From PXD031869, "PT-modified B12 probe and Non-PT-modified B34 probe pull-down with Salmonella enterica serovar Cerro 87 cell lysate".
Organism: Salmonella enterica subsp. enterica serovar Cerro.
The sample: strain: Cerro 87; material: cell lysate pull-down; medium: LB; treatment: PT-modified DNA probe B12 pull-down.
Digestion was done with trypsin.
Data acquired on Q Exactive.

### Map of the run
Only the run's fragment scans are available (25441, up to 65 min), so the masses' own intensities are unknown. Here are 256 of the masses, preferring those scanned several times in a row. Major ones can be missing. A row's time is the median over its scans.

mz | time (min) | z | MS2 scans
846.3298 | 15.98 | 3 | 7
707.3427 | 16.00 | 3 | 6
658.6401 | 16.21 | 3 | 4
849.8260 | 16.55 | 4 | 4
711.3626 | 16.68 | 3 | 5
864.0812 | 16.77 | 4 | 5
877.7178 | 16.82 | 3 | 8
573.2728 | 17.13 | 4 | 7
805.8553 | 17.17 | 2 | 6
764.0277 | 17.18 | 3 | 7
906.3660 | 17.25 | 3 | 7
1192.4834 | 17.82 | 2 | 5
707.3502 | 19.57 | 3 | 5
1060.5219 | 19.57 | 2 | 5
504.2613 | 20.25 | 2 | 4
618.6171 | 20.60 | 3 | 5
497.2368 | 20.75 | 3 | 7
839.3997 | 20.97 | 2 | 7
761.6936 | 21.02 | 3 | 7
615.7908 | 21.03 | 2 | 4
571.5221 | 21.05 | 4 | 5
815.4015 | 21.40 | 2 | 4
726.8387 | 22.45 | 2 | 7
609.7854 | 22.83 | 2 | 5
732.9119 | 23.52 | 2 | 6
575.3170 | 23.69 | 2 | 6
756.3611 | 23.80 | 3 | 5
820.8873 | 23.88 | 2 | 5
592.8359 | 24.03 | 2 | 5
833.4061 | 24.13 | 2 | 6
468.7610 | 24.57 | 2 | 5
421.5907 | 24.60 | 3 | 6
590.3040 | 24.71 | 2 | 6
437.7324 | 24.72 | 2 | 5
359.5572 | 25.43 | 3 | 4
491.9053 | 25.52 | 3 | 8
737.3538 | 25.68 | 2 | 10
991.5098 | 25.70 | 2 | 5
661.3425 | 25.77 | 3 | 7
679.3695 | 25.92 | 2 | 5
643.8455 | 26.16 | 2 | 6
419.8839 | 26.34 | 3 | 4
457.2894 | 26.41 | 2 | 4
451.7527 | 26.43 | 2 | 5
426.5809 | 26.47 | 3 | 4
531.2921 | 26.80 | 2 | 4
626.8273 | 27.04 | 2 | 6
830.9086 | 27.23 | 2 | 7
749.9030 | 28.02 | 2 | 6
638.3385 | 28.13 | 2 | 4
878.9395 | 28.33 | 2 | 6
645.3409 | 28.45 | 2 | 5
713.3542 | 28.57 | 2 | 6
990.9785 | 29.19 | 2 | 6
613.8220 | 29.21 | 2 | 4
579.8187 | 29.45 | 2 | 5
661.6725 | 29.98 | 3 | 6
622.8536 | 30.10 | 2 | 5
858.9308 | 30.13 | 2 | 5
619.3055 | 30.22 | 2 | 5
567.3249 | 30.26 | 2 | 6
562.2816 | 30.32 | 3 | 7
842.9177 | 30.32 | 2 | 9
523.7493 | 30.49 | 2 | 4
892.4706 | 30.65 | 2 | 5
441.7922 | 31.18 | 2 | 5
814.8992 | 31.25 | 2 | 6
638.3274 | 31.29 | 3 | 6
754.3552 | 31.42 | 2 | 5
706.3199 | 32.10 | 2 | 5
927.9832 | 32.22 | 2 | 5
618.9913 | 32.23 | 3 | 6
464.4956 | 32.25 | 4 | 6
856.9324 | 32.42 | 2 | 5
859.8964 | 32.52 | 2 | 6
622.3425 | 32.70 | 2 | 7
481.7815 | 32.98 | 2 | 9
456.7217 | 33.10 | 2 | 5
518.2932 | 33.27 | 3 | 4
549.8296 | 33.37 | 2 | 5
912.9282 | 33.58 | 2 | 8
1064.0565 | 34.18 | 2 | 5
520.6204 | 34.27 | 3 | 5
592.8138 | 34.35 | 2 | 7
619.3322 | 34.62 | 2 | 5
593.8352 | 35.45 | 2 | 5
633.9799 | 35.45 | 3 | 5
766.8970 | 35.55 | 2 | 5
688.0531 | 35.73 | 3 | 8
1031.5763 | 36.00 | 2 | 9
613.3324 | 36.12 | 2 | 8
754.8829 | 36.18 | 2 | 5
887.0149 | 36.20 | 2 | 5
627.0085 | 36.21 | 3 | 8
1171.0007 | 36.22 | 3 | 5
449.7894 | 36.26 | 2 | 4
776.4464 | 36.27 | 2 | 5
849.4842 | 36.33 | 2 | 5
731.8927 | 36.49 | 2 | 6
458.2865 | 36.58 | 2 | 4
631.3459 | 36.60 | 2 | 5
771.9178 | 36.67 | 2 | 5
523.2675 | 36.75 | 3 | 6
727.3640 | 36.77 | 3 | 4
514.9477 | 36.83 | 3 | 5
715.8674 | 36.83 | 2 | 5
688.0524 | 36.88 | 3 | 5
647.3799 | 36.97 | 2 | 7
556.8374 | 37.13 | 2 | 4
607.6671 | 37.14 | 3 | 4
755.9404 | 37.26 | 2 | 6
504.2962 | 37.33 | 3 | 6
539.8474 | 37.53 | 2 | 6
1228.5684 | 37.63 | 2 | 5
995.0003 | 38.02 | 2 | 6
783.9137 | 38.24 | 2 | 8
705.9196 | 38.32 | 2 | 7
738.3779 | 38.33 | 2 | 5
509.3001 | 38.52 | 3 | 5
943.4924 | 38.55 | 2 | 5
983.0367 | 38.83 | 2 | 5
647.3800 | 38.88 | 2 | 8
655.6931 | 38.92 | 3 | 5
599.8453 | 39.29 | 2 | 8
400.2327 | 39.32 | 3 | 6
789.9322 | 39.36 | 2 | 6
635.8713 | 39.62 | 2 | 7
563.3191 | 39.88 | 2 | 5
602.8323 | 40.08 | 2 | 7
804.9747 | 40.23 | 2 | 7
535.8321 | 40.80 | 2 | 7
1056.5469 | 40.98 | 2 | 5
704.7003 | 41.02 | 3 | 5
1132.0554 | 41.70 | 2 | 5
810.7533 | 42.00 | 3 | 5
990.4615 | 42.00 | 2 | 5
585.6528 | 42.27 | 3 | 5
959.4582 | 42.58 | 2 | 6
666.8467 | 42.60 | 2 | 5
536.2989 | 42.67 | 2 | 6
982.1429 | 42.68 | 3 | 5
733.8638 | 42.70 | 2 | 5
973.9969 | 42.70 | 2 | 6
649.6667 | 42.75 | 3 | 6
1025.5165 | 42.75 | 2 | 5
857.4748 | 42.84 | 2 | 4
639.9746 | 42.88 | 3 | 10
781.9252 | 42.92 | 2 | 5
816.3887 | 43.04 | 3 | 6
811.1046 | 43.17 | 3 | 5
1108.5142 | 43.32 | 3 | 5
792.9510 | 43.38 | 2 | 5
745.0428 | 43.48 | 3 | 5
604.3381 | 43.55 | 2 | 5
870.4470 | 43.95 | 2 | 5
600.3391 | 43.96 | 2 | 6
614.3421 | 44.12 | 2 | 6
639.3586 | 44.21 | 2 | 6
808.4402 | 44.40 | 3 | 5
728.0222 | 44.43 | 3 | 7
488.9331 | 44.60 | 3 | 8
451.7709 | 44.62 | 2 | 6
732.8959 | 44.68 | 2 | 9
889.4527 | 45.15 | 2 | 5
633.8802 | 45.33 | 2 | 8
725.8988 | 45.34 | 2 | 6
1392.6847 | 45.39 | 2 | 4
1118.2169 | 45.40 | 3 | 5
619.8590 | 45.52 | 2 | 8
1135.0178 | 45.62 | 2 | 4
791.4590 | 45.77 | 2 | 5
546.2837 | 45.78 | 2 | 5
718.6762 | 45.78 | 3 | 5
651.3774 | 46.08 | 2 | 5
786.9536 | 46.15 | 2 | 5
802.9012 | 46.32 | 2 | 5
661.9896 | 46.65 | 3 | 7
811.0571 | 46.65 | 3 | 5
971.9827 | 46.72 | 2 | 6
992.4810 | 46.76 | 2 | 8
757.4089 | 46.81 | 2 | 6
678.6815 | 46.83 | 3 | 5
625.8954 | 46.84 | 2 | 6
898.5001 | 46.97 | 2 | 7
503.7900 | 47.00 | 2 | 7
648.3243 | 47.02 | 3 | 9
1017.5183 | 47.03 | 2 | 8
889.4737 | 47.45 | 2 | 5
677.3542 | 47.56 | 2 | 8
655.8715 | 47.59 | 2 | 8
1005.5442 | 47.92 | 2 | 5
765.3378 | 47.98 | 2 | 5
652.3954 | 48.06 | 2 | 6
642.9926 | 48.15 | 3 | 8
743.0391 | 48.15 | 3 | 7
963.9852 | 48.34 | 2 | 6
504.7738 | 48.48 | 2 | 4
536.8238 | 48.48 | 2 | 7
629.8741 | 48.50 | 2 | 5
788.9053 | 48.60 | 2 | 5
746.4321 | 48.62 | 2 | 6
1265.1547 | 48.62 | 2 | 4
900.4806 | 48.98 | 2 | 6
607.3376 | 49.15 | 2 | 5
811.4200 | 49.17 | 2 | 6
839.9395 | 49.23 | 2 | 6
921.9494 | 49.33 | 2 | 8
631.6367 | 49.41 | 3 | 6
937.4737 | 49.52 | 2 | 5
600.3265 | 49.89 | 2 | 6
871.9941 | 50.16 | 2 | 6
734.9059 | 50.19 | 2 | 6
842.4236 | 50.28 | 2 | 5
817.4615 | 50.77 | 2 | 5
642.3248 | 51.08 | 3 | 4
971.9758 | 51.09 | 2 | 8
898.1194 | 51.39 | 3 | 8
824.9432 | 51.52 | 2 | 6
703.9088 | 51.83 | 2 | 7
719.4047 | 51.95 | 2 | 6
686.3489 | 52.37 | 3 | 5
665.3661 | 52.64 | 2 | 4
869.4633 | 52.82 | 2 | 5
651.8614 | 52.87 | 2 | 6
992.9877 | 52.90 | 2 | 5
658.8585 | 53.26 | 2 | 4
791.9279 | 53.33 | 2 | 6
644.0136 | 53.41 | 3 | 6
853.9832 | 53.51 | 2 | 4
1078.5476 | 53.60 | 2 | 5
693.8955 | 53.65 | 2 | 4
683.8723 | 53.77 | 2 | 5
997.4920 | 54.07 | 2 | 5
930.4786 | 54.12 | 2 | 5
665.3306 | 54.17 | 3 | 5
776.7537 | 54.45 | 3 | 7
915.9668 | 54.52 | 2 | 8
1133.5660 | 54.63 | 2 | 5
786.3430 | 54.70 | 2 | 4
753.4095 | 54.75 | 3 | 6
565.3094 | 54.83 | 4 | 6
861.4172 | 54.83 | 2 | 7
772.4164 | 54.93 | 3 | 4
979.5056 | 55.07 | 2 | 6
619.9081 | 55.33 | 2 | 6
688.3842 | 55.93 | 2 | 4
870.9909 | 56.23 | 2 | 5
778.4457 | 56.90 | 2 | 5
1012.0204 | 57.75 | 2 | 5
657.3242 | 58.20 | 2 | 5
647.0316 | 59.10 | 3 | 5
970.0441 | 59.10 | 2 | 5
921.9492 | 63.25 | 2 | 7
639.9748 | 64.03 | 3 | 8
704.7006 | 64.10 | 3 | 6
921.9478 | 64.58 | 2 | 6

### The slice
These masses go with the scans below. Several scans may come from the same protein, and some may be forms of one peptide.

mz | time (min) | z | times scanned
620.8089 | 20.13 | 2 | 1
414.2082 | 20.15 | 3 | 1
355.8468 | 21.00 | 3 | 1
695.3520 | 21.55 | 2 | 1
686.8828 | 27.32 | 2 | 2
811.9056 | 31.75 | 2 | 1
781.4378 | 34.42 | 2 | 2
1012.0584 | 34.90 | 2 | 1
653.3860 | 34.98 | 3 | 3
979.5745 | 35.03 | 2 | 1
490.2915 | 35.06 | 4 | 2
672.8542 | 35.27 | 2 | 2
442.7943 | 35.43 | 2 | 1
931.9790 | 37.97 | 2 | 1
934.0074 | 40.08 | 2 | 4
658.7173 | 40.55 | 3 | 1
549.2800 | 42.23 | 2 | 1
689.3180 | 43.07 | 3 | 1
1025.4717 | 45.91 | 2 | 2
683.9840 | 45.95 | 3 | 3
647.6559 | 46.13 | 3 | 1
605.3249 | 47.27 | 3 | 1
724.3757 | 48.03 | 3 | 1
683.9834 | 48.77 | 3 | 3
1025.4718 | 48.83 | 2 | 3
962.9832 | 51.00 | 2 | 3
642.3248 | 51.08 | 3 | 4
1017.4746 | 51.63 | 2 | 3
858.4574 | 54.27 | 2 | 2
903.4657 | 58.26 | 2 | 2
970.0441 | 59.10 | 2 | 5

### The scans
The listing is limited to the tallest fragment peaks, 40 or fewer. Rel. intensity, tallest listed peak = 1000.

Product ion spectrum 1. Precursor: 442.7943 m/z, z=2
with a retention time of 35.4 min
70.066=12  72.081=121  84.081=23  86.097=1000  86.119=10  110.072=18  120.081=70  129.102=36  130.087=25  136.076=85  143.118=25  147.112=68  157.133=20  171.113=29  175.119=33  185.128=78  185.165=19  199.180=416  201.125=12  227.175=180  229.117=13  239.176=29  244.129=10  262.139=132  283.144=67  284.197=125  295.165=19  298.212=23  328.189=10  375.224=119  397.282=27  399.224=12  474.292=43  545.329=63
Proposed peptide: LLLAVIDK [highly likely, 95%]
From: Holliday junction branch migration complex subunit RuvB (ruvB, P66755)
Annotated peaks: 72.081 immonium V | 84.081 immonium K-NH3 | 86.097 immonium L/I | 129.102 y1-H2O | 130.087 y1-NH3 | 143.118 int. AV-CO | 147.112 y1 | 157.133 int. LA-CO | 171.113 int. AV | 185.128 int. LA | 199.180 a2 | 201.125 int. ID-CO | 227.175 b2 | 229.117 int. ID | 244.129 y2-H2O | 262.139 y2 | 284.197 int. LAV | 298.212 int. LLA | 328.189 int. VID | 375.224 y3 | 397.282 int. LLAV | 399.224 int. AVID | 474.292 y4 | 545.329 y5

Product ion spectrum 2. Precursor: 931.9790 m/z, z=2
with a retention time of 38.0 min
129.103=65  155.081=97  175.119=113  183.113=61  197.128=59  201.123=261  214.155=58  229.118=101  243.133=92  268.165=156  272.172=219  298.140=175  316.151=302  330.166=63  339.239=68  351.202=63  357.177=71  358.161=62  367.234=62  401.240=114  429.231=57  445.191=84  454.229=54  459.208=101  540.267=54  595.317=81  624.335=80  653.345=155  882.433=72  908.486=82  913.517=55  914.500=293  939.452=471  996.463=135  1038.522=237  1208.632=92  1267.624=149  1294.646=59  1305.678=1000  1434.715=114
Proposed peptide: VTDIEPGLVGGTEFSSVR [almost certain, 99%]
From: NADP-dependent 3-hydroxy acid dehydrogenase YdfG (ydfG, P69936)
Annotated peaks: 155.081 int. PG | 175.119 y1 | 183.113 b2-H2O | 201.123 b2 | 229.118 int. DI | 243.133 int. IE | 268.165 int. PGL | 298.140 b3-H2O | 316.151 b3 | 330.166 int. TDI | 358.161 int. DIE | 367.234 int. PGLV | 401.240 a4 | 429.231 b4 | 459.208 int. TDIE | 540.267 b5-H2O | 595.317 y5 | 653.345 y13(2+) | 882.433 y8 | 939.452 y9 | 1038.522 y10 | 1208.632 y12 | 1305.678 y13 | 1434.715 y14

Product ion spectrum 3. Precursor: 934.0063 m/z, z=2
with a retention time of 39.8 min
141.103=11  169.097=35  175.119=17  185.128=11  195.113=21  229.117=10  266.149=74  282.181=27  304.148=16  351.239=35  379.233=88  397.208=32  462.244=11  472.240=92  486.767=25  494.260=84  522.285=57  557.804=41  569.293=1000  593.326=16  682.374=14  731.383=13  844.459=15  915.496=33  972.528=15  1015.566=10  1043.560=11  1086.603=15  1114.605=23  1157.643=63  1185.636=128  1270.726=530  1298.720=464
Proposed peptide: GFTRPTAIQAAAIPPALDG [almost certain, 99%]
From: ATP-dependent RNA helicase SrmB (srmB, A0A2T9QD19)
Annotated peaks: 141.103 int. PA-CO | 169.097 int. PA | 185.128 int. AI | 195.113 int. PP | 229.117 int. LD | 266.149 int. PPA | 282.181 int. AIP | 304.148 y3 | 379.233 int. AIPP | 397.208 int. PALD | 462.244 b4 | 472.240 y5 | 486.767 b9(2+) | 494.260 int. PPALD | 522.285 b10(2+) | 557.804 b11(2+) | 569.293 y6 | 593.326 b12(2+) | 682.374 y7 | 731.383 b7 | 844.459 b8 | 972.528 b9 | 1015.566 a10 | 1043.560 b10 | 1086.603 a11 | 1114.605 b11 | 1157.643 a12 | 1185.636 b12 | 1270.726 a13 | 1298.720 b13

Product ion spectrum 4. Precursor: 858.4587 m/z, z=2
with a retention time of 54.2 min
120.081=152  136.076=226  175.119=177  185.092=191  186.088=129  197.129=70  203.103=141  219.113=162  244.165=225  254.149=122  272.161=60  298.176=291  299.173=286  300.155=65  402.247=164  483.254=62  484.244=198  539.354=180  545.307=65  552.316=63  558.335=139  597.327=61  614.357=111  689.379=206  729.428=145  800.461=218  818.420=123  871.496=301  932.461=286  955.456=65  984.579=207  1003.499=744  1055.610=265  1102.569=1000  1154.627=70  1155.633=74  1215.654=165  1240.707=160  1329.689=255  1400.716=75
Proposed peptide: TTLANIVANEMGVNLR [almost certain, 99%]
From: Holliday junction branch migration complex subunit RuvB (ruvB, P66755)
Annotated peaks: 175.119 y1 | 185.092 b2-H2O | 186.088 int. AN | 203.103 b2 | 298.176 b3-H2O | 299.173 int. LAN | 402.247 y3 | 483.254 b5-H2O | 484.244 b5-NH3 | 558.335 y5 | 597.327 b6-NH3 | 614.357 b6 | 689.379 y6 | 818.420 y7 | 932.461 y8 | 1003.499 y9 | 1102.569 y10 | 1215.654 y11 | 1329.689 y12

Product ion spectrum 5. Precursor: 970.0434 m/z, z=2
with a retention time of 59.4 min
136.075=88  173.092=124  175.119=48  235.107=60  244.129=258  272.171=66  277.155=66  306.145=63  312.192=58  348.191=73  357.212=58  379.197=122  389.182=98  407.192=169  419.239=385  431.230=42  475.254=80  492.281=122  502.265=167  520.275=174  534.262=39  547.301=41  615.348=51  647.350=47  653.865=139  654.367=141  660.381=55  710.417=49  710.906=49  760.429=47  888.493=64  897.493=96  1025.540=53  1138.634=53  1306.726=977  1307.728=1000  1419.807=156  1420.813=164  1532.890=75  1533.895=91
Proposed peptide: TAAYLLPALQHLLDFPR [almost certain, 99%]
From: ATP-dependent RNA helicase SrmB (srmB, A0A2T9QD19)
Annotated peaks: 136.075 immonium Y | 173.092 b2 | 175.119 y1 | 235.107 int. AY | 244.129 b3 | 272.171 y2 | 277.155 int. YL | 306.145 int. AAY | 348.191 int. AYL | 379.197 a4 | 389.182 b4-H2O | 407.192 b4 | 419.239 y3 | 492.281 a5 | 502.265 b5-H2O | 520.275 b5 | 534.262 y4 | 547.301 int. PALQH | 615.348 b6-H2O | 647.350 y5 | 653.865 y11(2+) | 654.367 y11(2+) isotope | 660.381 int. PALQHL | 760.429 y6 | 897.493 y7 | 1138.634 y9 | 1306.726 y11 | 1307.728 y11 isotope | 1419.807 y12 | 1420.813 y12 isotope | 1532.890 y13 | 1533.895 y13 isotope

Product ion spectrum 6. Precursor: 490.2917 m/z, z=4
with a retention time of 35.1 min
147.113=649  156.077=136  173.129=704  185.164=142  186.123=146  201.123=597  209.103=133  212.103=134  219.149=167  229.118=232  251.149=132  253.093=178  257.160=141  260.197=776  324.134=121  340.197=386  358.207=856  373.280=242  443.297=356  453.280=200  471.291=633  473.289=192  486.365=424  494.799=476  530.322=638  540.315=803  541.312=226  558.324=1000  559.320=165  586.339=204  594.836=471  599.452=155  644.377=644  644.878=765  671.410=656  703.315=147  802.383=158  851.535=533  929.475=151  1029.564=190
Proposed peptide: KGTAISLVEAHDHLLLLK [almost certain, 99%]
From: ATP-dependent RNA helicase SrmB (srmB, A0A2T9QD19)
Annotated peaks: 147.113 y1 | 173.129 int. IS-CO | 186.123 b2 | 201.123 int. IS | 209.103 int. AH | 229.118 int. VE | 251.149 int. HL | 253.093 int. HD | 260.197 y2 | 340.197 b4-H2O | 358.207 b4 | 373.280 y3 | 443.297 a5 | 453.280 b5-H2O | 471.291 b5 | 486.365 y4 | 494.799 y8(2+) | 530.322 y9(2+) | 540.315 b6-H2O | 558.324 b6 | 594.836 y10(2+) | 599.452 y5 | 644.377 y11(2+) | 644.878 y11(2+) isotope | 671.410 b7 | 851.535 y7

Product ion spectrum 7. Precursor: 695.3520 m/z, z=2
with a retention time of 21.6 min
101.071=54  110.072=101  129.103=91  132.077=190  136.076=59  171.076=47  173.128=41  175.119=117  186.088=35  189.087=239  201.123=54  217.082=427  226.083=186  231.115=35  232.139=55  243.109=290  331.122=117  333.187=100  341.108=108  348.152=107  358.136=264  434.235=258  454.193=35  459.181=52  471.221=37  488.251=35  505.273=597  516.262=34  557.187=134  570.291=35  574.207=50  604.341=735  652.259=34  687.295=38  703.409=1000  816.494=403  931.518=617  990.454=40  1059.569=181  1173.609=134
Proposed peptide: SENQDIVVATTGR [almost certain, 99%]
From: ATP-dependent RNA helicase SrmB (srmB, A0A2T9QD19)
Annotated peaks: 101.071 immonium Q | 175.119 y1 | 189.087 a2 | 217.082 b2 | 232.139 y2 | 243.109 int. NQ | 331.122 b3 | 333.187 y3 | 358.136 int. NQD | 434.235 y4 | 459.181 b4 | 471.221 int. NQDI | 488.251 y5-NH3 | 505.273 y5 | 557.187 b5-NH3 | 574.207 b5 | 604.341 y6 | 687.295 b6 | 703.409 y7 | 816.494 y8 | 931.518 y9 | 1059.569 y10 | 1173.609 y11

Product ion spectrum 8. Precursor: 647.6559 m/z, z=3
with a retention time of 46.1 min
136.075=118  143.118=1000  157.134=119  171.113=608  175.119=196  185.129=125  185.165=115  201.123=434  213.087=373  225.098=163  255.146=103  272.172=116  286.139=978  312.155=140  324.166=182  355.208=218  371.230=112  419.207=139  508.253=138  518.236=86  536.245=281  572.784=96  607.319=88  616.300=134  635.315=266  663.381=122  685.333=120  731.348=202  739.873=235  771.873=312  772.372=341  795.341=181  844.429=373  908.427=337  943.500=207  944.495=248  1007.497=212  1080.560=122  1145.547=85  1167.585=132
Proposed peptide: GIDIPDVSHVINFDM(+15.99)PR [almost certain, 99%]
From: ATP-dependent RNA helicase SrmB (srmB, A0A2T9QD19)
Annotated peaks: 143.118 a2 | 171.113 b2 | 175.119 y1 | 213.087 int. PD | 225.098 int. SH | 255.146 y2-NH3 | 272.172 y2 | 286.139 b3 | 312.155 int. PDV | 324.166 int. VSH | 355.208 y3-CH4SO | 419.207 y3 | 536.245 int. PDVSH | 572.784 y9(2+) | 616.300 y10(2+) | 635.315 int. PDVSHV | 731.348 y6-CH4SO | 739.873 y13-CH4SO(2+) | 771.873 y13(2+) | 772.372 y13(2+) isotope | 795.341 y6 | 844.429 y7-CH4SO | 908.427 y7 | 943.500 y8-CH4SO | 944.495 y8-CH4SO isotope | 1007.497 y8 | 1080.560 y9-CH4SO | 1167.585 y10-CH4SO

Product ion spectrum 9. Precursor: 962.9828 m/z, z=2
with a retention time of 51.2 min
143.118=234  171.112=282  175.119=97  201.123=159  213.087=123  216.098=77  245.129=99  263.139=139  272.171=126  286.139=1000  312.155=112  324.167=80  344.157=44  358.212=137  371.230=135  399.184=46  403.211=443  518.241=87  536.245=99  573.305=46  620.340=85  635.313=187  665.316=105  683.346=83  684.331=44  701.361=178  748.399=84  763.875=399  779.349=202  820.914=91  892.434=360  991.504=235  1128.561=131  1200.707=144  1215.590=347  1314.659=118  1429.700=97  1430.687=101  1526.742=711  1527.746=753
Relative to scan 8, the neutral mass is about 15.99 Da lighter. Recurring here: that scan's b2, b3, y1 and y2. Moved by the same mass, divided by the ion's charge: scan 8's y3 to 403.211, y6 to 779.349, y7 to 892.434, y8 to 991.504, y13(2+) to 763.875.
Proposed peptide: GIDIPDVSHVINFDMPR [almost certain, 99%]
From: ATP-dependent RNA helicase SrmB (srmB, A0A2T9QD19)
Annotated peaks: 143.118 a2 | 171.112 b2 | 175.119 y1 | 213.087 int. PD | 272.171 y2 | 286.139 b3 | 312.155 int. PDV | 324.167 int. VSH | 399.184 int. PDVS | 403.211 y3 | 518.241 y4 | 536.245 int. PDVSH | 635.313 int. PDVSHV | 763.875 y13(2+) | 779.349 y6 | 892.434 y7 | 991.504 y8 | 1128.561 y9 | 1215.590 y10 | 1314.659 y11 | 1429.700 y12 | 1526.742 y13 | 1527.746 y13 isotope

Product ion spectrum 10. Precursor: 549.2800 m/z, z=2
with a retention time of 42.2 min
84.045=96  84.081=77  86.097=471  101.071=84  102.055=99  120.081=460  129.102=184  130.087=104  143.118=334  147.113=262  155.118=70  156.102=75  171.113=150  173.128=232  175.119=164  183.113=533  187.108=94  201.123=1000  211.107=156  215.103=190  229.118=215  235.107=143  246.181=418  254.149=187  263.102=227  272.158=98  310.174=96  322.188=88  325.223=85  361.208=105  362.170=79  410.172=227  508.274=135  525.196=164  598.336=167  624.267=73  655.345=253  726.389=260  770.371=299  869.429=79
Proposed peptide: none found

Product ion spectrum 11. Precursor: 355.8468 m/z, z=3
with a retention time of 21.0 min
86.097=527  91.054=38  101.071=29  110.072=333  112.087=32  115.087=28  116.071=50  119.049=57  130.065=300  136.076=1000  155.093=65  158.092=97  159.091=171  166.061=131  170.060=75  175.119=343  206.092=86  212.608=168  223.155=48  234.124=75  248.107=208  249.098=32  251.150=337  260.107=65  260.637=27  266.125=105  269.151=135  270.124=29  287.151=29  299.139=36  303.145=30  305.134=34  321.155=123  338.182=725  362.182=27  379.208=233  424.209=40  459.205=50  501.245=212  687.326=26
Proposed peptide: IHQWYYR [almost certain, 99%]
From: ATP-dependent RNA helicase SrmB (srmB, A0A2T9QD19)
Annotated peaks: 86.097 immonium L/I | 101.071 immonium Q | 110.072 immonium H | 112.087 immonium R-NH3 | 136.076 immonium Y | 158.092 y1-NH3 | 159.091 immonium W | 175.119 y1 | 223.155 a2 | 251.150 b2 | 266.125 int. HQ | 321.155 y2-NH3 | 338.182 y2 | 362.182 b3-NH3 | 379.208 b3 | 501.245 y3 | 687.326 y4

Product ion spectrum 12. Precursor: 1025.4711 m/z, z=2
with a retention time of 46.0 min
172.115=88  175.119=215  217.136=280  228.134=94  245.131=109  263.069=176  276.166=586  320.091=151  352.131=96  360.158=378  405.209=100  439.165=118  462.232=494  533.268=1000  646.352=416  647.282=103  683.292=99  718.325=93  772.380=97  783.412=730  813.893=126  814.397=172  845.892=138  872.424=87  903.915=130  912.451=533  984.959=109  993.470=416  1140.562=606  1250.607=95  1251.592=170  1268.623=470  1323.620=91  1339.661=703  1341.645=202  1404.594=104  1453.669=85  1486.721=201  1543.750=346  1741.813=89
Proposed peptide: MLDM(+15.99)GFAQDIEHIAGETR [almost certain, 99%]
From: ATP-dependent RNA helicase SrmB (srmB, A0A2T9QD19)
Annotated peaks: 175.119 y1 | 217.136 a2 | 245.131 b2 | 263.069 int. DM(+15.99) | 276.166 y2 | 320.091 int. DM(+15.99)G | 352.131 int. M(+15.99)GF | 360.158 b3 | 405.209 y3 | 462.232 y4 | 533.268 y5 | 646.352 y6 | 647.282 b6-CH4SO | 718.325 b7-CH4SO | 772.380 y14(2+) | 783.412 y7 | 813.893 y15-CH4SO(2+) | 814.397 y15-CH4SO(2+) isotope | 845.892 y15(2+) | 912.451 y8 | 993.470 prec-CH4SO(2+) | 1140.562 y10 | 1250.607 y11-H2O | 1251.592 y11-NH3 | 1268.623 y11 | 1339.661 y12 | 1404.594 b12 | 1453.669 b13-CH4SO | 1486.721 y13 | 1543.750 y14 | 1741.813 y16-CH4SO

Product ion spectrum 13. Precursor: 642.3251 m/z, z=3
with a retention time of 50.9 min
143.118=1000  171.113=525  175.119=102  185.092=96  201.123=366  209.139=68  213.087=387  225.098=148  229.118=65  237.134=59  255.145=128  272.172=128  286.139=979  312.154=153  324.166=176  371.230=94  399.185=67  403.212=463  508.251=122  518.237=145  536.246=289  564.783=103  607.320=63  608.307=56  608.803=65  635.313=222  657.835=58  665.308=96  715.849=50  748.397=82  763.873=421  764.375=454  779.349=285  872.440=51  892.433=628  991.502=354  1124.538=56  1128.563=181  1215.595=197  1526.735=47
Same neutral mass as scan 9, in a different charge state and at about the same time. The peaks in common include that scan's y4, y6, y7, y8, y9, y10, y13 and y13(2+).
Proposed peptide: GIDIPDVSHVINFDMPR [almost certain, 99%]
From: ATP-dependent RNA helicase SrmB (srmB, A0A2T9QD19)
Annotated peaks: 143.118 a2 | 171.113 b2 | 175.119 y1 | 185.092 int. PD-CO | 201.123 int. ID-CO | 209.139 int. HV-CO | 213.087 int. PD | 225.098 int. SH | 229.118 int. ID | 237.134 int. HV | 255.145 y2-NH3 | 272.172 y2 | 286.139 b3 | 312.154 int. PDV | 324.166 int. VSH | 399.185 int. PDVS | 403.212 y3 | 518.237 y4 | 536.246 int. PDVSH | 564.783 y9(2+) | 635.313 int. PDVSHV | 657.835 y11(2+) | 665.308 y5 | 763.873 y13(2+) | 764.375 y13(2+) isotope | 779.349 y6 | 892.433 y7 | 991.502 y8 | 1128.563 y9 | 1215.595 y10 | 1526.735 y13

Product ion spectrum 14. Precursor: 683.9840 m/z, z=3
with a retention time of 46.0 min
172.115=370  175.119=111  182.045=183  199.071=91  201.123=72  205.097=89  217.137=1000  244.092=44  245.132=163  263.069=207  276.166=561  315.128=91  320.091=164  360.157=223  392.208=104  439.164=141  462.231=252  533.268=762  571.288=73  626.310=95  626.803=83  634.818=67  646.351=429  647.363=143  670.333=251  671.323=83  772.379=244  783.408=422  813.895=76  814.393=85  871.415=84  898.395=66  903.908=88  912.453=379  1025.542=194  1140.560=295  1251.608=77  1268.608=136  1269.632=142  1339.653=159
The same neutral mass as scan 12, in a different charge state and at about the same time. Recurring here: scan 12's y5, y6, y7, y8, y10, y11, y12 and y14(2+).
Proposed peptide: MLDM(+15.99)GFAQDIEHIAGETR [almost certain, 99%]
From: ATP-dependent RNA helicase SrmB (srmB, A0A2T9QD19)
Annotated peaks: 175.119 y1 | 205.097 int. GF | 217.137 a2 | 244.092 int. QD | 245.132 b2 | 263.069 int. DM(+15.99) | 276.166 y2 | 315.128 int. AQD | 320.091 int. DM(+15.99)G | 360.157 b3 | 392.208 y7(2+) | 462.231 y4 | 533.268 y5 | 626.310 y11-NH3(2+) | 634.818 y11(2+) | 646.351 y6 | 670.333 y12(2+) | 772.379 y14(2+) | 783.408 y7 | 912.453 y8 | 1025.542 y9 | 1140.560 y10 | 1251.608 y11-NH3 | 1268.608 y11 | 1339.653 y12

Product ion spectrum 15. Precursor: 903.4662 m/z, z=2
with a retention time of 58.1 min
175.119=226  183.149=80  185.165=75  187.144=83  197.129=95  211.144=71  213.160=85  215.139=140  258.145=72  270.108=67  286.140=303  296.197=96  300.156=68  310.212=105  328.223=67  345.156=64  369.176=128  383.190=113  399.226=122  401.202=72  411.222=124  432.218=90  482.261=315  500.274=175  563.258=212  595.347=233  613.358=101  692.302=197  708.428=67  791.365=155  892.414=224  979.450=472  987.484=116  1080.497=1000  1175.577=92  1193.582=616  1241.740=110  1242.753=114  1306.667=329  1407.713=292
Proposed peptide: ADVLTLLTSTVEMQER [almost certain, 99%]
From: 3-dehydroquinate dehydratase (aroD, A0A2T9QEH1)
Annotated peaks: 175.119 y1 | 185.165 int. VL-CO | 187.144 int. LT-CO | 197.129 int. LT-H2O | 213.160 int. VL | 215.139 int. LT | 258.145 a3 | 286.140 b3 | 310.212 int. LTL-H2O | 328.223 int. LTL | 399.226 b4 | 432.218 y3 | 482.261 b5-H2O | 500.274 b5 | 563.258 y4 | 595.347 b6-H2O | 613.358 b6 | 692.302 y5 | 708.428 b7-H2O | 791.365 y6 | 892.414 y7 | 979.450 y8 | 1080.497 y9 | 1175.577 y10-H2O | 1193.582 y10 | 1306.667 y11 | 1407.713 y12

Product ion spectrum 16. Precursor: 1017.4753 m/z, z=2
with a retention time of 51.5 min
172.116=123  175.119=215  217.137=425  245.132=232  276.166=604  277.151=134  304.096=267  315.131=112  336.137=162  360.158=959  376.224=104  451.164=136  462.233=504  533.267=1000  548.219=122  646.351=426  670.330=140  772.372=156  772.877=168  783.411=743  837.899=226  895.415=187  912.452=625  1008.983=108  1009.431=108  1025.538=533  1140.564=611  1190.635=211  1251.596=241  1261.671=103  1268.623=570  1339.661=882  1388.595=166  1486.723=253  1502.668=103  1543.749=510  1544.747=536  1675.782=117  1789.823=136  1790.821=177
Relative to scan 12, the neutral mass is about 15.99 Da lighter. The peaks in common include that scan's y7, y8, y10, y11, y12, y13, y14 and y14(2+). Shifted by that mass, divided by the ion's charge: that scan's b12 to 1388.595, y15(2+) to 837.899.
Proposed peptide: MLDMGFAQDIEHIAGETR [almost certain, 99%]
From: ATP-dependent RNA helicase SrmB (srmB, A0A2T9QD19)
Annotated peaks: 175.119 y1 | 217.137 a2 | 245.132 b2 | 276.166 y2 | 304.096 int. DMG | 315.131 int. AQD | 336.137 int. MGF | 360.158 b3 | 451.164 int. DMGF | 462.233 y4 | 533.267 y5 | 548.219 b5 | 646.351 y6 | 670.330 y12(2+) | 772.372 y14(2+) | 772.877 y14(2+) isotope | 783.411 y7 | 837.899 y15(2+) | 895.415 y16(2+) | 912.452 y8 | 1025.538 y9 | 1140.564 y10 | 1251.596 y11-NH3 | 1268.623 y11 | 1339.661 y12 | 1388.595 b12 | 1486.723 y13 | 1543.749 y14 | 1544.747 y14 isotope | 1789.823 y16 | 1790.821 y16 isotope

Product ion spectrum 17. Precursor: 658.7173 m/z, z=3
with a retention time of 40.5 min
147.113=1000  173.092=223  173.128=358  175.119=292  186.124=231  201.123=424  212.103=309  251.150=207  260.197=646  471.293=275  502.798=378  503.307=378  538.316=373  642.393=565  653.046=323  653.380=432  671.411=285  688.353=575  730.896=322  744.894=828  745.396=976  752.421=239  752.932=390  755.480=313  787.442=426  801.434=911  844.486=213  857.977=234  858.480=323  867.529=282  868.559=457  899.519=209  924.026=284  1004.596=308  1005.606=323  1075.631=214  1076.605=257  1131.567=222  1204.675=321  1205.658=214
Relative to scan 6, the neutral mass is about 15.99 Da heavier. The peaks in common include scan 6's b2, b5, b7, y1 and y2. Shifted by that mass, divided by the ion's charge: that scan's y7 to 867.529, y8(2+) to 502.798, y9(2+) to 538.316.
Proposed peptide: KGTAISLVEAHDH(+15.99)LLLLK [more likely than not, 70%]; else anything else [less likely, 30%]
From: ATP-dependent RNA helicase SrmB (srmB, A0A2T9QD19), if the peptide is right
Annotated peaks: 147.113 y1 | 173.092 int. TA | 173.128 int. IS-CO | 186.124 b2 | 201.123 int. IS | 260.197 y2 | 471.293 b5 | 502.798 y8(2+) | 538.316 y9(2+) | 653.046 prec-NH3(3+) | 653.380 prec-NH3(3+) isotope | 671.411 b7 | 688.353 b13(2+) | 744.894 b14(2+) | 745.396 b14(2+) isotope | 801.434 b15(2+) | 844.486 y15(2+) | 857.977 b16(2+) | 858.480 b16(2+) isotope | 867.529 y7 | 899.519 b9 | 1004.596 y8 | 1005.606 y8 isotope | 1075.631 y9 | 1204.675 y10

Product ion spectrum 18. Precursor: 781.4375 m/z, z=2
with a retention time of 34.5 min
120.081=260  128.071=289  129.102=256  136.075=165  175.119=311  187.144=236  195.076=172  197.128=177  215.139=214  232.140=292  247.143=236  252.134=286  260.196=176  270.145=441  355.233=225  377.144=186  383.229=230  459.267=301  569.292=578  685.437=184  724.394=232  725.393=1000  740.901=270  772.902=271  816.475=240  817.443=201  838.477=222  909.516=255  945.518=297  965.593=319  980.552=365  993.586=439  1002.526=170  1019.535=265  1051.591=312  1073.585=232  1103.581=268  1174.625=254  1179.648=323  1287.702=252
Proposed peptide: PTAIQAAAIPPALDGR [almost certain, 99%]
From: ATP-dependent RNA helicase SrmB (srmB, A0A2T9QD19)
Annotated peaks: 175.119 y1 | 232.140 y2 | 252.134 b3-H2O | 270.145 b3 | 355.233 a4 | 383.229 b4 | 724.394 b8 | 725.393 y7 | 838.477 y8 | 909.516 y9 | 980.552 y10 | 1051.591 y11 | 1179.648 y12

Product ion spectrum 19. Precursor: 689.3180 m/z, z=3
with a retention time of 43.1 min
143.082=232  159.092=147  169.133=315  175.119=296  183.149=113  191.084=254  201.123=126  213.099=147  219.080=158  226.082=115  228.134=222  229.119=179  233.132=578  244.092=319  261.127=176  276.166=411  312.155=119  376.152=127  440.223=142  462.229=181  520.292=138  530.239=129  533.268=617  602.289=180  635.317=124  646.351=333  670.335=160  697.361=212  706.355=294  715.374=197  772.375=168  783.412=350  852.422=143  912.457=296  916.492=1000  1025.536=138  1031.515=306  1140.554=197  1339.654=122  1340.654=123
Relative to scan 14, the neutral mass is about 16.00 Da heavier. Recurring here: scan 14's y6, y7, y8, y9, y10, y12, y12(2+) and y14(2+). Moved by the same mass: that scan's b2 to 261.127, b3 to 376.152.
Proposed peptide: M(+15.99)LDM(+15.99)GFAQDIEHIAGETR [almost certain, 99%]
From: ATP-dependent RNA helicase SrmB (srmB, A0A2T9QD19)
Annotated peaks: 175.119 y1 | 201.123 int. LD-CO | 229.119 int. LD | 233.132 a2 | 244.092 int. QD | 261.127 b2 | 276.166 y2 | 312.155 b3-CH4SO | 376.152 b3 | 462.229 y4 | 533.268 y5 | 646.351 y6 | 670.335 y12(2+) | 772.375 y14(2+) | 783.412 y7 | 912.457 y8 | 1025.536 y9 | 1140.554 y10 | 1339.654 y12 | 1340.654 y12 isotope

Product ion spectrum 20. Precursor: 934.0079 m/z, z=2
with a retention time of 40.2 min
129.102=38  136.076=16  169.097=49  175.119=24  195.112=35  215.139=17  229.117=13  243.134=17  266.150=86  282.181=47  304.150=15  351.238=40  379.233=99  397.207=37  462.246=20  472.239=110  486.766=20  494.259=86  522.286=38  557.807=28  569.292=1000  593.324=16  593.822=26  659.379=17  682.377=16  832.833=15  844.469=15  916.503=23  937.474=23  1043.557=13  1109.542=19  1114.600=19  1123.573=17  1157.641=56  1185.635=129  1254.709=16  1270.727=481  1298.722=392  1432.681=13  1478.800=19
The same precursor as scan 3. The peaks in common include that scan's b11(2+), b12, b12(2+), b13, y3, y5, y6 and y7.
Proposed peptide: GFTRPTAIQAAAIPPALDG [almost certain, 99%]
From: ATP-dependent RNA helicase SrmB (srmB, A0A2T9QD19)
Annotated peaks: 169.097 int. PA | 195.112 int. PP | 229.117 int. LD | 266.150 int. PPA | 282.181 int. AIP | 304.150 y3 | 379.233 int. AIPP | 397.207 int. PALD | 462.246 b4 | 472.239 y5 | 486.766 b9(2+) | 494.259 int. PPALD | 522.286 b10(2+) | 557.807 b11(2+) | 569.292 y6 | 593.324 b12(2+) | 682.377 y7 | 844.469 b8 | 1043.557 b10 | 1114.600 b11 | 1157.641 a12 | 1185.635 b12 | 1270.727 a13 | 1298.722 b13

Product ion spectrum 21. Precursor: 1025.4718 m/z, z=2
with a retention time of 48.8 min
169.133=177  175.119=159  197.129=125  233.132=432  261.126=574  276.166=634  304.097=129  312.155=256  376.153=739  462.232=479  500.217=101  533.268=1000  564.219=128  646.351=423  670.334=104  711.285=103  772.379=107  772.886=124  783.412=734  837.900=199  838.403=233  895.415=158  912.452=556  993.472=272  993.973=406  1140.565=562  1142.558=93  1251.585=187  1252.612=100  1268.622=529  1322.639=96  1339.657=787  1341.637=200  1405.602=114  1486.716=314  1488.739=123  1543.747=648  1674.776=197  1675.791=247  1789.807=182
Same neutral mass as scan 14, at another charge, but 3 min later. A modification may sit on another residue here, which would move the fragments between the two sites. Shared peaks include that scan's y6, y7, y8, y10, y11, y12, y12(2+) and y14(2+).
Proposed peptide: M(+15.99)LDMGFAQDIEHIAGETR [almost certain, 99%]
From: ATP-dependent RNA helicase SrmB (srmB, A0A2T9QD19)
Annotated peaks: 175.119 y1 | 197.129 b2-CH4SO | 233.132 a2 | 261.126 b2 | 276.166 y2 | 304.097 int. DMG | 312.155 b3-CH4SO | 376.153 b3 | 462.232 y4 | 500.217 b5-CH4SO | 533.268 y5 | 564.219 b5 | 646.351 y6 | 670.334 y12(2+) | 711.285 b6 | 772.379 y14(2+) | 772.886 y14(2+) isotope | 783.412 y7 | 837.900 y15(2+) | 838.403 y15(2+) isotope | 895.415 y16(2+) | 912.452 y8 | 993.472 prec-CH4SO(2+) | 993.973 prec-CH4SO(2+) isotope | 1140.565 y10 | 1251.585 y11-NH3 | 1268.622 y11 | 1322.639 y12-NH3 | 1339.657 y12 | 1486.716 y13 | 1543.747 y14 | 1674.776 y15 | 1675.791 y15 isotope | 1789.807 y16

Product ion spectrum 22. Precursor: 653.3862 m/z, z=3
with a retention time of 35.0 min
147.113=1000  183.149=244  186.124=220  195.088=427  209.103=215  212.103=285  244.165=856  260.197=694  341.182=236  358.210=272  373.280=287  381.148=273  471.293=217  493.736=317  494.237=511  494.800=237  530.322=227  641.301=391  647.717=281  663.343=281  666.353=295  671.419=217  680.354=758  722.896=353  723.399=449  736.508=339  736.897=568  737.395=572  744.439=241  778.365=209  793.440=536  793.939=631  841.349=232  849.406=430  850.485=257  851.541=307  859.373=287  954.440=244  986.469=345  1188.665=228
Same neutral mass as scan 6, at another charge and at about the same time. Recurring here: that scan's b5, b7, y1, y2, y3, y7, y8(2+) and y9(2+).
Proposed peptide: KGTAISLVEAHDHLLLLK [almost certain, 99%]
From: ATP-dependent RNA helicase SrmB (srmB, A0A2T9QD19)
Annotated peaks: 147.113 y1 | 186.124 b2 | 209.103 int. AH | 260.197 y2 | 341.182 b4-NH3 | 358.210 b4 | 373.280 y3 | 471.293 b5 | 494.800 y8(2+) | 530.322 y9(2+) | 647.717 prec-NH3(3+) | 671.419 b7 | 680.354 b13(2+) | 736.508 y6 | 736.897 b14(2+) | 737.395 b14(2+) isotope | 744.439 y13(2+) | 793.440 b15(2+) | 793.939 b15(2+) isotope | 851.541 y7 | 1188.665 y10

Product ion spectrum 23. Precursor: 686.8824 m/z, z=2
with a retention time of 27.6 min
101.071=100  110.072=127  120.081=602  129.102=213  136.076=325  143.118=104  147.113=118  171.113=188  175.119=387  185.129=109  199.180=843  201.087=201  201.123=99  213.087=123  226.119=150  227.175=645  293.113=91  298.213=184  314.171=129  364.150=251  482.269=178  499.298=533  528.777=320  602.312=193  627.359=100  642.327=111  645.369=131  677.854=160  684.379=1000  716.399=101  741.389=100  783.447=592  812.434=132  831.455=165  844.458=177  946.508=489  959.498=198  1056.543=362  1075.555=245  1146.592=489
Proposed peptide: LLAEYVGQPQVR [almost certain, 99%]
From: Holliday junction branch migration complex subunit RuvB (ruvB, P66755)
Annotated peaks: 101.071 immonium Q | 136.076 immonium Y | 175.119 y1 | 185.129 int. LA | 199.180 a2 | 201.087 int. AE | 226.119 int. QP | 227.175 b2 | 293.113 int. EY | 298.213 b3 | 314.171 int. LAE | 364.150 int. AEY | 482.269 y4-NH3 | 499.298 y4 | 627.359 y5 | 684.379 y6 | 783.447 y7 | 946.508 y8 | 1075.555 y9 | 1146.592 y10

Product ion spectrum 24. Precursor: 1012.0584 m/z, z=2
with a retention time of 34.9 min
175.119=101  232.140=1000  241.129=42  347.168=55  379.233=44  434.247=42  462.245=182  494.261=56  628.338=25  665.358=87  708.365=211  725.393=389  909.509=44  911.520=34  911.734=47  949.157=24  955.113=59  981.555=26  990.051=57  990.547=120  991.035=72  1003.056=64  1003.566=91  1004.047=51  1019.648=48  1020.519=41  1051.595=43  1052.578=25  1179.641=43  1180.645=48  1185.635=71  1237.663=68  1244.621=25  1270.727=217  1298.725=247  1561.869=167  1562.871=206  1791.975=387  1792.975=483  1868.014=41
Against scan 20, the neutral mass is about 156.10 Da heavier. The peaks in common include scan 20's b4, b12 and b13. Moved by the same mass: scan 20's y5 to 628.338 (y6 here), y6 to 725.393 (y7 here).
Proposed peptide: GFTRPTAIQAAAIPPALDGR [almost certain, 99%]
From: ATP-dependent RNA helicase SrmB (srmB, A0A2T9QD19)
Annotated peaks: 175.119 y1 | 232.140 y2 | 347.168 y3 | 379.233 int. AIPP | 462.245 b4 | 494.261 int. PPALD | 628.338 y6 | 708.365 y7-NH3 | 725.393 y7 | 909.509 y9 | 1003.056 prec-H2O(2+) | 1003.566 prec-H2O(2+) isotope | 1051.595 y11 | 1179.641 y12 | 1180.645 y12 isotope | 1185.635 b12 | 1270.727 a13 | 1298.725 b13 | 1561.869 y16 | 1562.871 y16 isotope | 1791.975 b18 | 1792.975 b18 isotope

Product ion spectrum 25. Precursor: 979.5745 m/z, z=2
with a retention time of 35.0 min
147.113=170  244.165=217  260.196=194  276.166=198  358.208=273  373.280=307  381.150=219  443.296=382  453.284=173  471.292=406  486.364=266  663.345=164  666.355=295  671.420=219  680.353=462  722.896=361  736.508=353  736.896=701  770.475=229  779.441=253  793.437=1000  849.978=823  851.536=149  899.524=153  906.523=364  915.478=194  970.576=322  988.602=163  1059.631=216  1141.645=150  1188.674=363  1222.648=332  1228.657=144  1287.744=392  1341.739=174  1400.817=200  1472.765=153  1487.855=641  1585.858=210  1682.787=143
Same neutral mass as scan 22, in a different charge state and at about the same time. Shared peaks include scan 22's b14(2+), b15(2+), y1, y2, y3, y6, y7 and y10.
Proposed peptide: KGTAISLVEAHDHLLLLK [almost certain, 99%]
From: ATP-dependent RNA helicase SrmB (srmB, A0A2T9QD19)
Annotated peaks: 147.113 y1 | 260.196 y2 | 358.208 b4 | 373.280 y3 | 443.296 a5 | 453.284 b5-H2O | 471.292 b5 | 486.364 y4 | 680.353 b13(2+) | 736.508 y6 | 736.896 b14(2+) | 770.475 b8 | 793.437 b15(2+) | 849.978 b16(2+) | 851.536 y7 | 899.524 b9 | 906.523 b17(2+) | 970.576 prec-H2O(2+) | 988.602 y8 | 1059.631 y9 | 1188.674 y10 | 1222.648 b12 | 1287.744 y11 | 1400.817 y12 | 1487.855 y13 | 1585.858 b15

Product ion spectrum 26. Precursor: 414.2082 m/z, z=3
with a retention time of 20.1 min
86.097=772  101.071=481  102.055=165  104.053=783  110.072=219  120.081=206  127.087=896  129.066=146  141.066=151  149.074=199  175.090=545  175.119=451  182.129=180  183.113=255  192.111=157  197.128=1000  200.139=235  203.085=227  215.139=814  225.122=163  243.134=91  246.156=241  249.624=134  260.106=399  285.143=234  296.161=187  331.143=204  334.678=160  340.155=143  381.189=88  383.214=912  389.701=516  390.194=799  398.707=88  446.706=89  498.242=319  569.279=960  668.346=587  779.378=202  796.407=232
Proposed peptide: ELAMQVADHAR [almost certain, 99%]
From: ATP-dependent RNA helicase SrmB (srmB, A0A2T9QD19)
Annotated peaks: 86.097 immonium L/I | 101.071 immonium Q | 102.055 a1 | 104.053 immonium M | 110.072 immonium H | 175.090 int. AM-CO | 175.119 y1 | 192.111 y3(2+) | 203.085 int. AM | 215.139 a2 | 225.122 b2-H2O | 243.134 b2 | 246.156 y2 | 249.624 y4(2+) | 260.106 int. MQ | 285.143 y5(2+) | 296.161 b3-H2O | 331.143 int. AMQ | 334.678 y6(2+) | 383.214 y3 | 389.701 y7-H2O(2+) | 390.194 y7-NH3(2+) | 398.707 y7(2+) | 498.242 y4 | 569.279 y5 | 668.346 y6 | 779.378 y7-NH3 | 796.407 y7

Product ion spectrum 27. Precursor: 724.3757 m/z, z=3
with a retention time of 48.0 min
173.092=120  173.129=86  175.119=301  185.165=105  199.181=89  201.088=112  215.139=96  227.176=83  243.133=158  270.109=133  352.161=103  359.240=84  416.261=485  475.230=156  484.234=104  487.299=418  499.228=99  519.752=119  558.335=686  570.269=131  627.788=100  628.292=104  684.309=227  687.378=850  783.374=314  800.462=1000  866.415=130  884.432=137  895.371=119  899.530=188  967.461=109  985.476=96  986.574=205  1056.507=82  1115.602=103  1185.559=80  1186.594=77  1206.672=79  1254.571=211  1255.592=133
Proposed peptide: VDHFANVTTAESVLEAAGAIR [almost certain, 99%]
From: 3-dehydroquinate dehydratase (aroD, A0A2T9QEH1)
Annotated peaks: 173.092 int. TA | 175.119 y1 | 201.088 int. AE | 215.139 int. LE-CO | 243.133 int. LE | 352.161 b3 | 359.240 y3 | 416.261 y4 | 484.234 b9-H2O(2+) | 487.299 y5 | 499.228 b4 | 519.752 b10-H2O(2+) | 558.335 y6 | 570.269 b5 | 627.788 b12-H2O(2+) | 628.292 b12-NH3(2+) | 684.309 b6 | 687.378 y7 | 783.374 b7 | 800.462 y8 | 866.415 b8-H2O | 884.432 b8 | 899.530 y9 | 967.461 b9-H2O | 985.476 b9 | 986.574 y10 | 1056.507 b10 | 1115.602 y11 | 1185.559 b11 | 1254.571 b12-H2O

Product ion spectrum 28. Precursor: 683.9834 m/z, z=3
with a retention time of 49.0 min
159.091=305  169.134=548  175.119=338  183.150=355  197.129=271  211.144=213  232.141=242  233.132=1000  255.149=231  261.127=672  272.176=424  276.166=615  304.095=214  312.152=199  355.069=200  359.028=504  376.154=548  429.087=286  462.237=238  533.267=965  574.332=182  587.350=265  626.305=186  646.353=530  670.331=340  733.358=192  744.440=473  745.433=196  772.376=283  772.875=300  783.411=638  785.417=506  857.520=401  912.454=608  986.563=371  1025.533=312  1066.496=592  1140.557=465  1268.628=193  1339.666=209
Same neutral mass as scan 21, at another charge and at about the same time. Recurring here: that scan's y6, y7, y8, y10, y11, y12, y12(2+) and y14(2+).
Proposed peptide: M(+15.99)LDMGFAQDIEHIAGETR [almost certain, 99%]
From: ATP-dependent RNA helicase SrmB (srmB, A0A2T9QD19)
Annotated peaks: 175.119 y1 | 197.129 b2-CH4SO | 233.132 a2 | 261.127 b2 | 276.166 y2 | 304.095 int. DMG | 376.154 b3 | 462.237 y4 | 533.267 y5 | 626.305 y11-NH3(2+) | 646.353 y6 | 670.331 y12(2+) | 772.376 y14(2+) | 772.875 y14(2+) isotope | 783.411 y7 | 912.454 y8 | 1025.533 y9 | 1140.557 y10 | 1268.628 y11 | 1339.666 y12

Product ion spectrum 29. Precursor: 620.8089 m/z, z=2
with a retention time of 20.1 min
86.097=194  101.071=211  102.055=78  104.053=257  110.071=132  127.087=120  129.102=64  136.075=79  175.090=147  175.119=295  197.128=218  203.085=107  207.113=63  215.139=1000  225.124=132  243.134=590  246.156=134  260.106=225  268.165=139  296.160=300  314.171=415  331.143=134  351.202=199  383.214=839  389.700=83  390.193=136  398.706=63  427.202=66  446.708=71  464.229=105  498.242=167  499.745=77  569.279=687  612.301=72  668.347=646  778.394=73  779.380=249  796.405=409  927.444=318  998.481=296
The same neutral mass as scan 26, at another charge and at about the same time. Recurring here: that scan's y1, y2, y3, y4, y5, y6, y7 and y7(2+).
Proposed peptide: ELAMQVADHAR [almost certain, 99%]
From: ATP-dependent RNA helicase SrmB (srmB, A0A2T9QD19)
Annotated peaks: 86.097 immonium L/I | 101.071 immonium Q | 102.055 a1 | 104.053 immonium M | 110.071 immonium H | 175.090 int. AM-CO | 175.119 y1 | 203.085 int. AM | 215.139 a2 | 225.124 b2-H2O | 243.134 b2 | 246.156 y2 | 260.106 int. MQ | 296.160 b3-H2O | 314.171 b3 | 331.143 int. AMQ | 383.214 y3 | 389.700 y7-H2O(2+) | 390.193 y7-NH3(2+) | 398.706 y7(2+) | 427.202 b4-H2O | 464.229 y8(2+) | 498.242 y4 | 499.745 y9(2+) | 569.279 y5 | 668.347 y6 | 778.394 y7-H2O | 779.380 y7-NH3 | 796.405 y7 | 927.444 y8 | 998.481 y9

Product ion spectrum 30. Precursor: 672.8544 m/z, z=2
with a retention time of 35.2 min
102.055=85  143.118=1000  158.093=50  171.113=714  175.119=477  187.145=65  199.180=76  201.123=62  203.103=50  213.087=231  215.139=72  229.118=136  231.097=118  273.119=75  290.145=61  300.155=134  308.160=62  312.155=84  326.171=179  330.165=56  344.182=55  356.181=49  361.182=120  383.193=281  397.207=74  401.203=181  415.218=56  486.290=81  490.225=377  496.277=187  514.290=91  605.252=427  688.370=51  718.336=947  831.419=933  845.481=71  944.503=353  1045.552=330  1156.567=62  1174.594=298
Proposed peptide: AVETLILDEADR [almost certain, 99%]
From: ATP-dependent RNA helicase SrmB (srmB, A0A2T9QD19)
Annotated peaks: 102.055 immonium E | 143.118 a2 | 158.093 y1-NH3 | 171.113 b2 | 175.119 y1 | 187.145 int. TL-CO | 201.123 int. VE-CO | 203.103 int. ET-CO | 213.087 int. ET-H2O | 215.139 int. TL | 229.118 int. VE | 231.097 int. ET | 273.119 y2-NH3 | 290.145 y2 | 300.155 b3 | 312.155 int. VET-H2O | 326.171 int. ETL-H2O | 330.165 int. VET | 344.182 int. ETL | 361.182 y3 | 383.193 b4-H2O | 401.203 b4 | 486.290 a5 | 490.225 y4 | 496.277 b5-H2O | 514.290 b5 | 605.252 y5 | 718.336 y6 | 831.419 y7 | 944.503 y8 | 1045.552 y9 | 1174.594 y10

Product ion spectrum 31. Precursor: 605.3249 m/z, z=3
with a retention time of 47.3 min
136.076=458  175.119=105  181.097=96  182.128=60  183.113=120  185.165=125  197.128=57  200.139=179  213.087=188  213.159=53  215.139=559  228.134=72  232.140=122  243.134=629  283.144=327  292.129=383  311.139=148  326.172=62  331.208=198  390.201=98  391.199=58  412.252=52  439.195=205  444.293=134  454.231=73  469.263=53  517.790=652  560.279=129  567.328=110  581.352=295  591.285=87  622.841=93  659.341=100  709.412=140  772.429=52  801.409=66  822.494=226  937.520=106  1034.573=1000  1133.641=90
Proposed peptide: LEFYQVPDLQHIVGR [almost certain, 99%]
From: Holliday junction branch migration complex subunit RuvB (ruvB, P66755)
Annotated peaks: 136.076 immonium Y | 175.119 y1 | 185.165 int. IV-CO | 197.128 int. VP | 200.139 int. QV-CO | 213.087 int. PD | 213.159 int. IV | 215.139 a2 | 228.134 int. QV | 232.140 y2 | 243.134 b2 | 283.144 int. FY-CO | 292.129 int. YQ | 311.139 int. FY | 326.172 int. PDL | 331.208 y3 | 390.201 b3 | 391.199 int. YQV | 439.195 int. FYQ | 444.293 y4 | 454.231 int. PDLQ | 469.263 y8(2+) | 517.790 y9(2+) | 567.328 y10(2+) | 581.352 y5 | 591.285 int. PDLQH | 622.841 y11-NH3(2+) | 709.412 y6 | 822.494 y7 | 937.520 y8 | 1034.573 y9 | 1133.641 y10

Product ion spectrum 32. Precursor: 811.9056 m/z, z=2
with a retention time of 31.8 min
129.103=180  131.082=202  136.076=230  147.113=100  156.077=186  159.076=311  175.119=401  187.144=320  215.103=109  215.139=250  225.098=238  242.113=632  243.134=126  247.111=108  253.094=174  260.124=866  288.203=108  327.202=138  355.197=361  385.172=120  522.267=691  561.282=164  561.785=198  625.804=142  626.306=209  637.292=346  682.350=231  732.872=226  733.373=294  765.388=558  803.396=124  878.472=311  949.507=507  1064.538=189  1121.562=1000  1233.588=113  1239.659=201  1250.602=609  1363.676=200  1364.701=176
Proposed peptide: SATLEGDAIKDFAER [almost certain, 99%]
From: ATP-dependent RNA helicase SrmB (srmB, A0A2T9QD19)
Annotated peaks: 131.082 a2 | 159.076 b2 | 175.119 y1 | 187.144 int. TL-CO | 215.139 int. TL | 242.113 b3-H2O | 243.134 int. LE | 260.124 b3 | 355.197 b4-H2O | 522.267 y4 | 561.282 y10(2+) | 561.785 y10(2+) isotope | 625.804 y11(2+) | 626.306 y11(2+) isotope | 637.292 y5 | 682.350 y12(2+) | 732.872 y13(2+) | 733.373 y13(2+) isotope | 765.388 y6 | 803.396 prec-NH3(2+) | 878.472 y7 | 949.507 y8 | 1064.538 y9 | 1121.562 y10 | 1250.602 y11 | 1363.676 y12

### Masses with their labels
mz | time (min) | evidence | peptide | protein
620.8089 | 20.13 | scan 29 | ELAMQVADHAR | srmB
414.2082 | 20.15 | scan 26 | ELAMQVADHAR | srmB
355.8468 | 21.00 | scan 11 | IHQWYYR | srmB
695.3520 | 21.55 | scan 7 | SENQDIVVATTGR | srmB
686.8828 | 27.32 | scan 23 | LLAEYVGQPQVR | ruvB
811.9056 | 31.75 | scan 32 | SATLEGDAIKDFAER | srmB
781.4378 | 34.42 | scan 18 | PTAIQAAAIPPALDGR | srmB
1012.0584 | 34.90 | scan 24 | GFTRPTAIQAAAIPPALDGR | srmB
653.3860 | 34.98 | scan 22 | KGTAISLVEAHDHLLLLK | srmB
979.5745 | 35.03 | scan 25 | KGTAISLVEAHDHLLLLK | srmB
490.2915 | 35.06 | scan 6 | KGTAISLVEAHDHLLLLK | srmB
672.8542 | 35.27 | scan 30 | AVETLILDEADR | srmB
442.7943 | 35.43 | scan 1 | LLLAVIDK | ruvB
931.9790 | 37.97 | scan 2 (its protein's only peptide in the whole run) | VTDIEPGLVGGTEFSSVR | ydfG (rests on one peptide)
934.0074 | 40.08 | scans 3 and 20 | GFTRPTAIQAAAIPPALDG | srmB
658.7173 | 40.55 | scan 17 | KGTAISLVEAHDH(+15.99)LLLLK (uncertain) | srmB, if the peptide is right
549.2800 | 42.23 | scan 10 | no label | -
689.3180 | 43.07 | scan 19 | M(+15.99)LDM(+15.99)GFAQDIEHIAGETR | srmB
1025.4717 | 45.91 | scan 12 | MLDM(+15.99)GFAQDIEHIAGETR | srmB
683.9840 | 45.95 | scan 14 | MLDM(+15.99)GFAQDIEHIAGETR | srmB
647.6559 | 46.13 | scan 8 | GIDIPDVSHVINFDM(+15.99)PR | srmB
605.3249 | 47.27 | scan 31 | LEFYQVPDLQHIVGR | ruvB
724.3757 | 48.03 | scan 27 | VDHFANVTTAESVLEAAGAIR | aroD
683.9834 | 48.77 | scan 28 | M(+15.99)LDMGFAQDIEHIAGETR | srmB
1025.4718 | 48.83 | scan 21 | M(+15.99)LDMGFAQDIEHIAGETR | srmB
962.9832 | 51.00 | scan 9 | GIDIPDVSHVINFDMPR | srmB
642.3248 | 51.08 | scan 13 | GIDIPDVSHVINFDMPR | srmB
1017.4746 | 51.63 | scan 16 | MLDMGFAQDIEHIAGETR | srmB
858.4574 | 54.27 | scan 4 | TTLANIVANEMGVNLR | ruvB
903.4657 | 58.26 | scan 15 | ADVLTLLTSTVEMQER | aroD
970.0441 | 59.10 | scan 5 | TAAYLLPALQHLLDFPR | srmB

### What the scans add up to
- Scans 1, 4, 23 and 31: 4 peptides of Holliday junction branch migration complex subunit RuvB (ruvB, P66755). These scans cover residues 27-38, 69-84, 181-195 and 268-275 of its 336 residues.
- Scans 3, 5, 6, 7, 8, 9, 11, 12, 13, 14, 16, 18, 19, 20, 21, 22, 24, 25, 26, 28, 29, 30 and 32: 12 peptides of ATP-dependent RNA helicase SrmB (srmB, A0A2T9QD19). These scans cover residues 23-42, 55-71, 87-97, 124-136, 150-179, 188-202, 222-228, 311-327 and 345-362 of its 444 residues. Scan 17 may belong here too.
- Scans 15 and 27: 2 peptides of 3-dehydroquinate dehydratase (aroD, A0A2T9QEH1). These scans cover residues 49-69 and 179-194 of its 252 residues.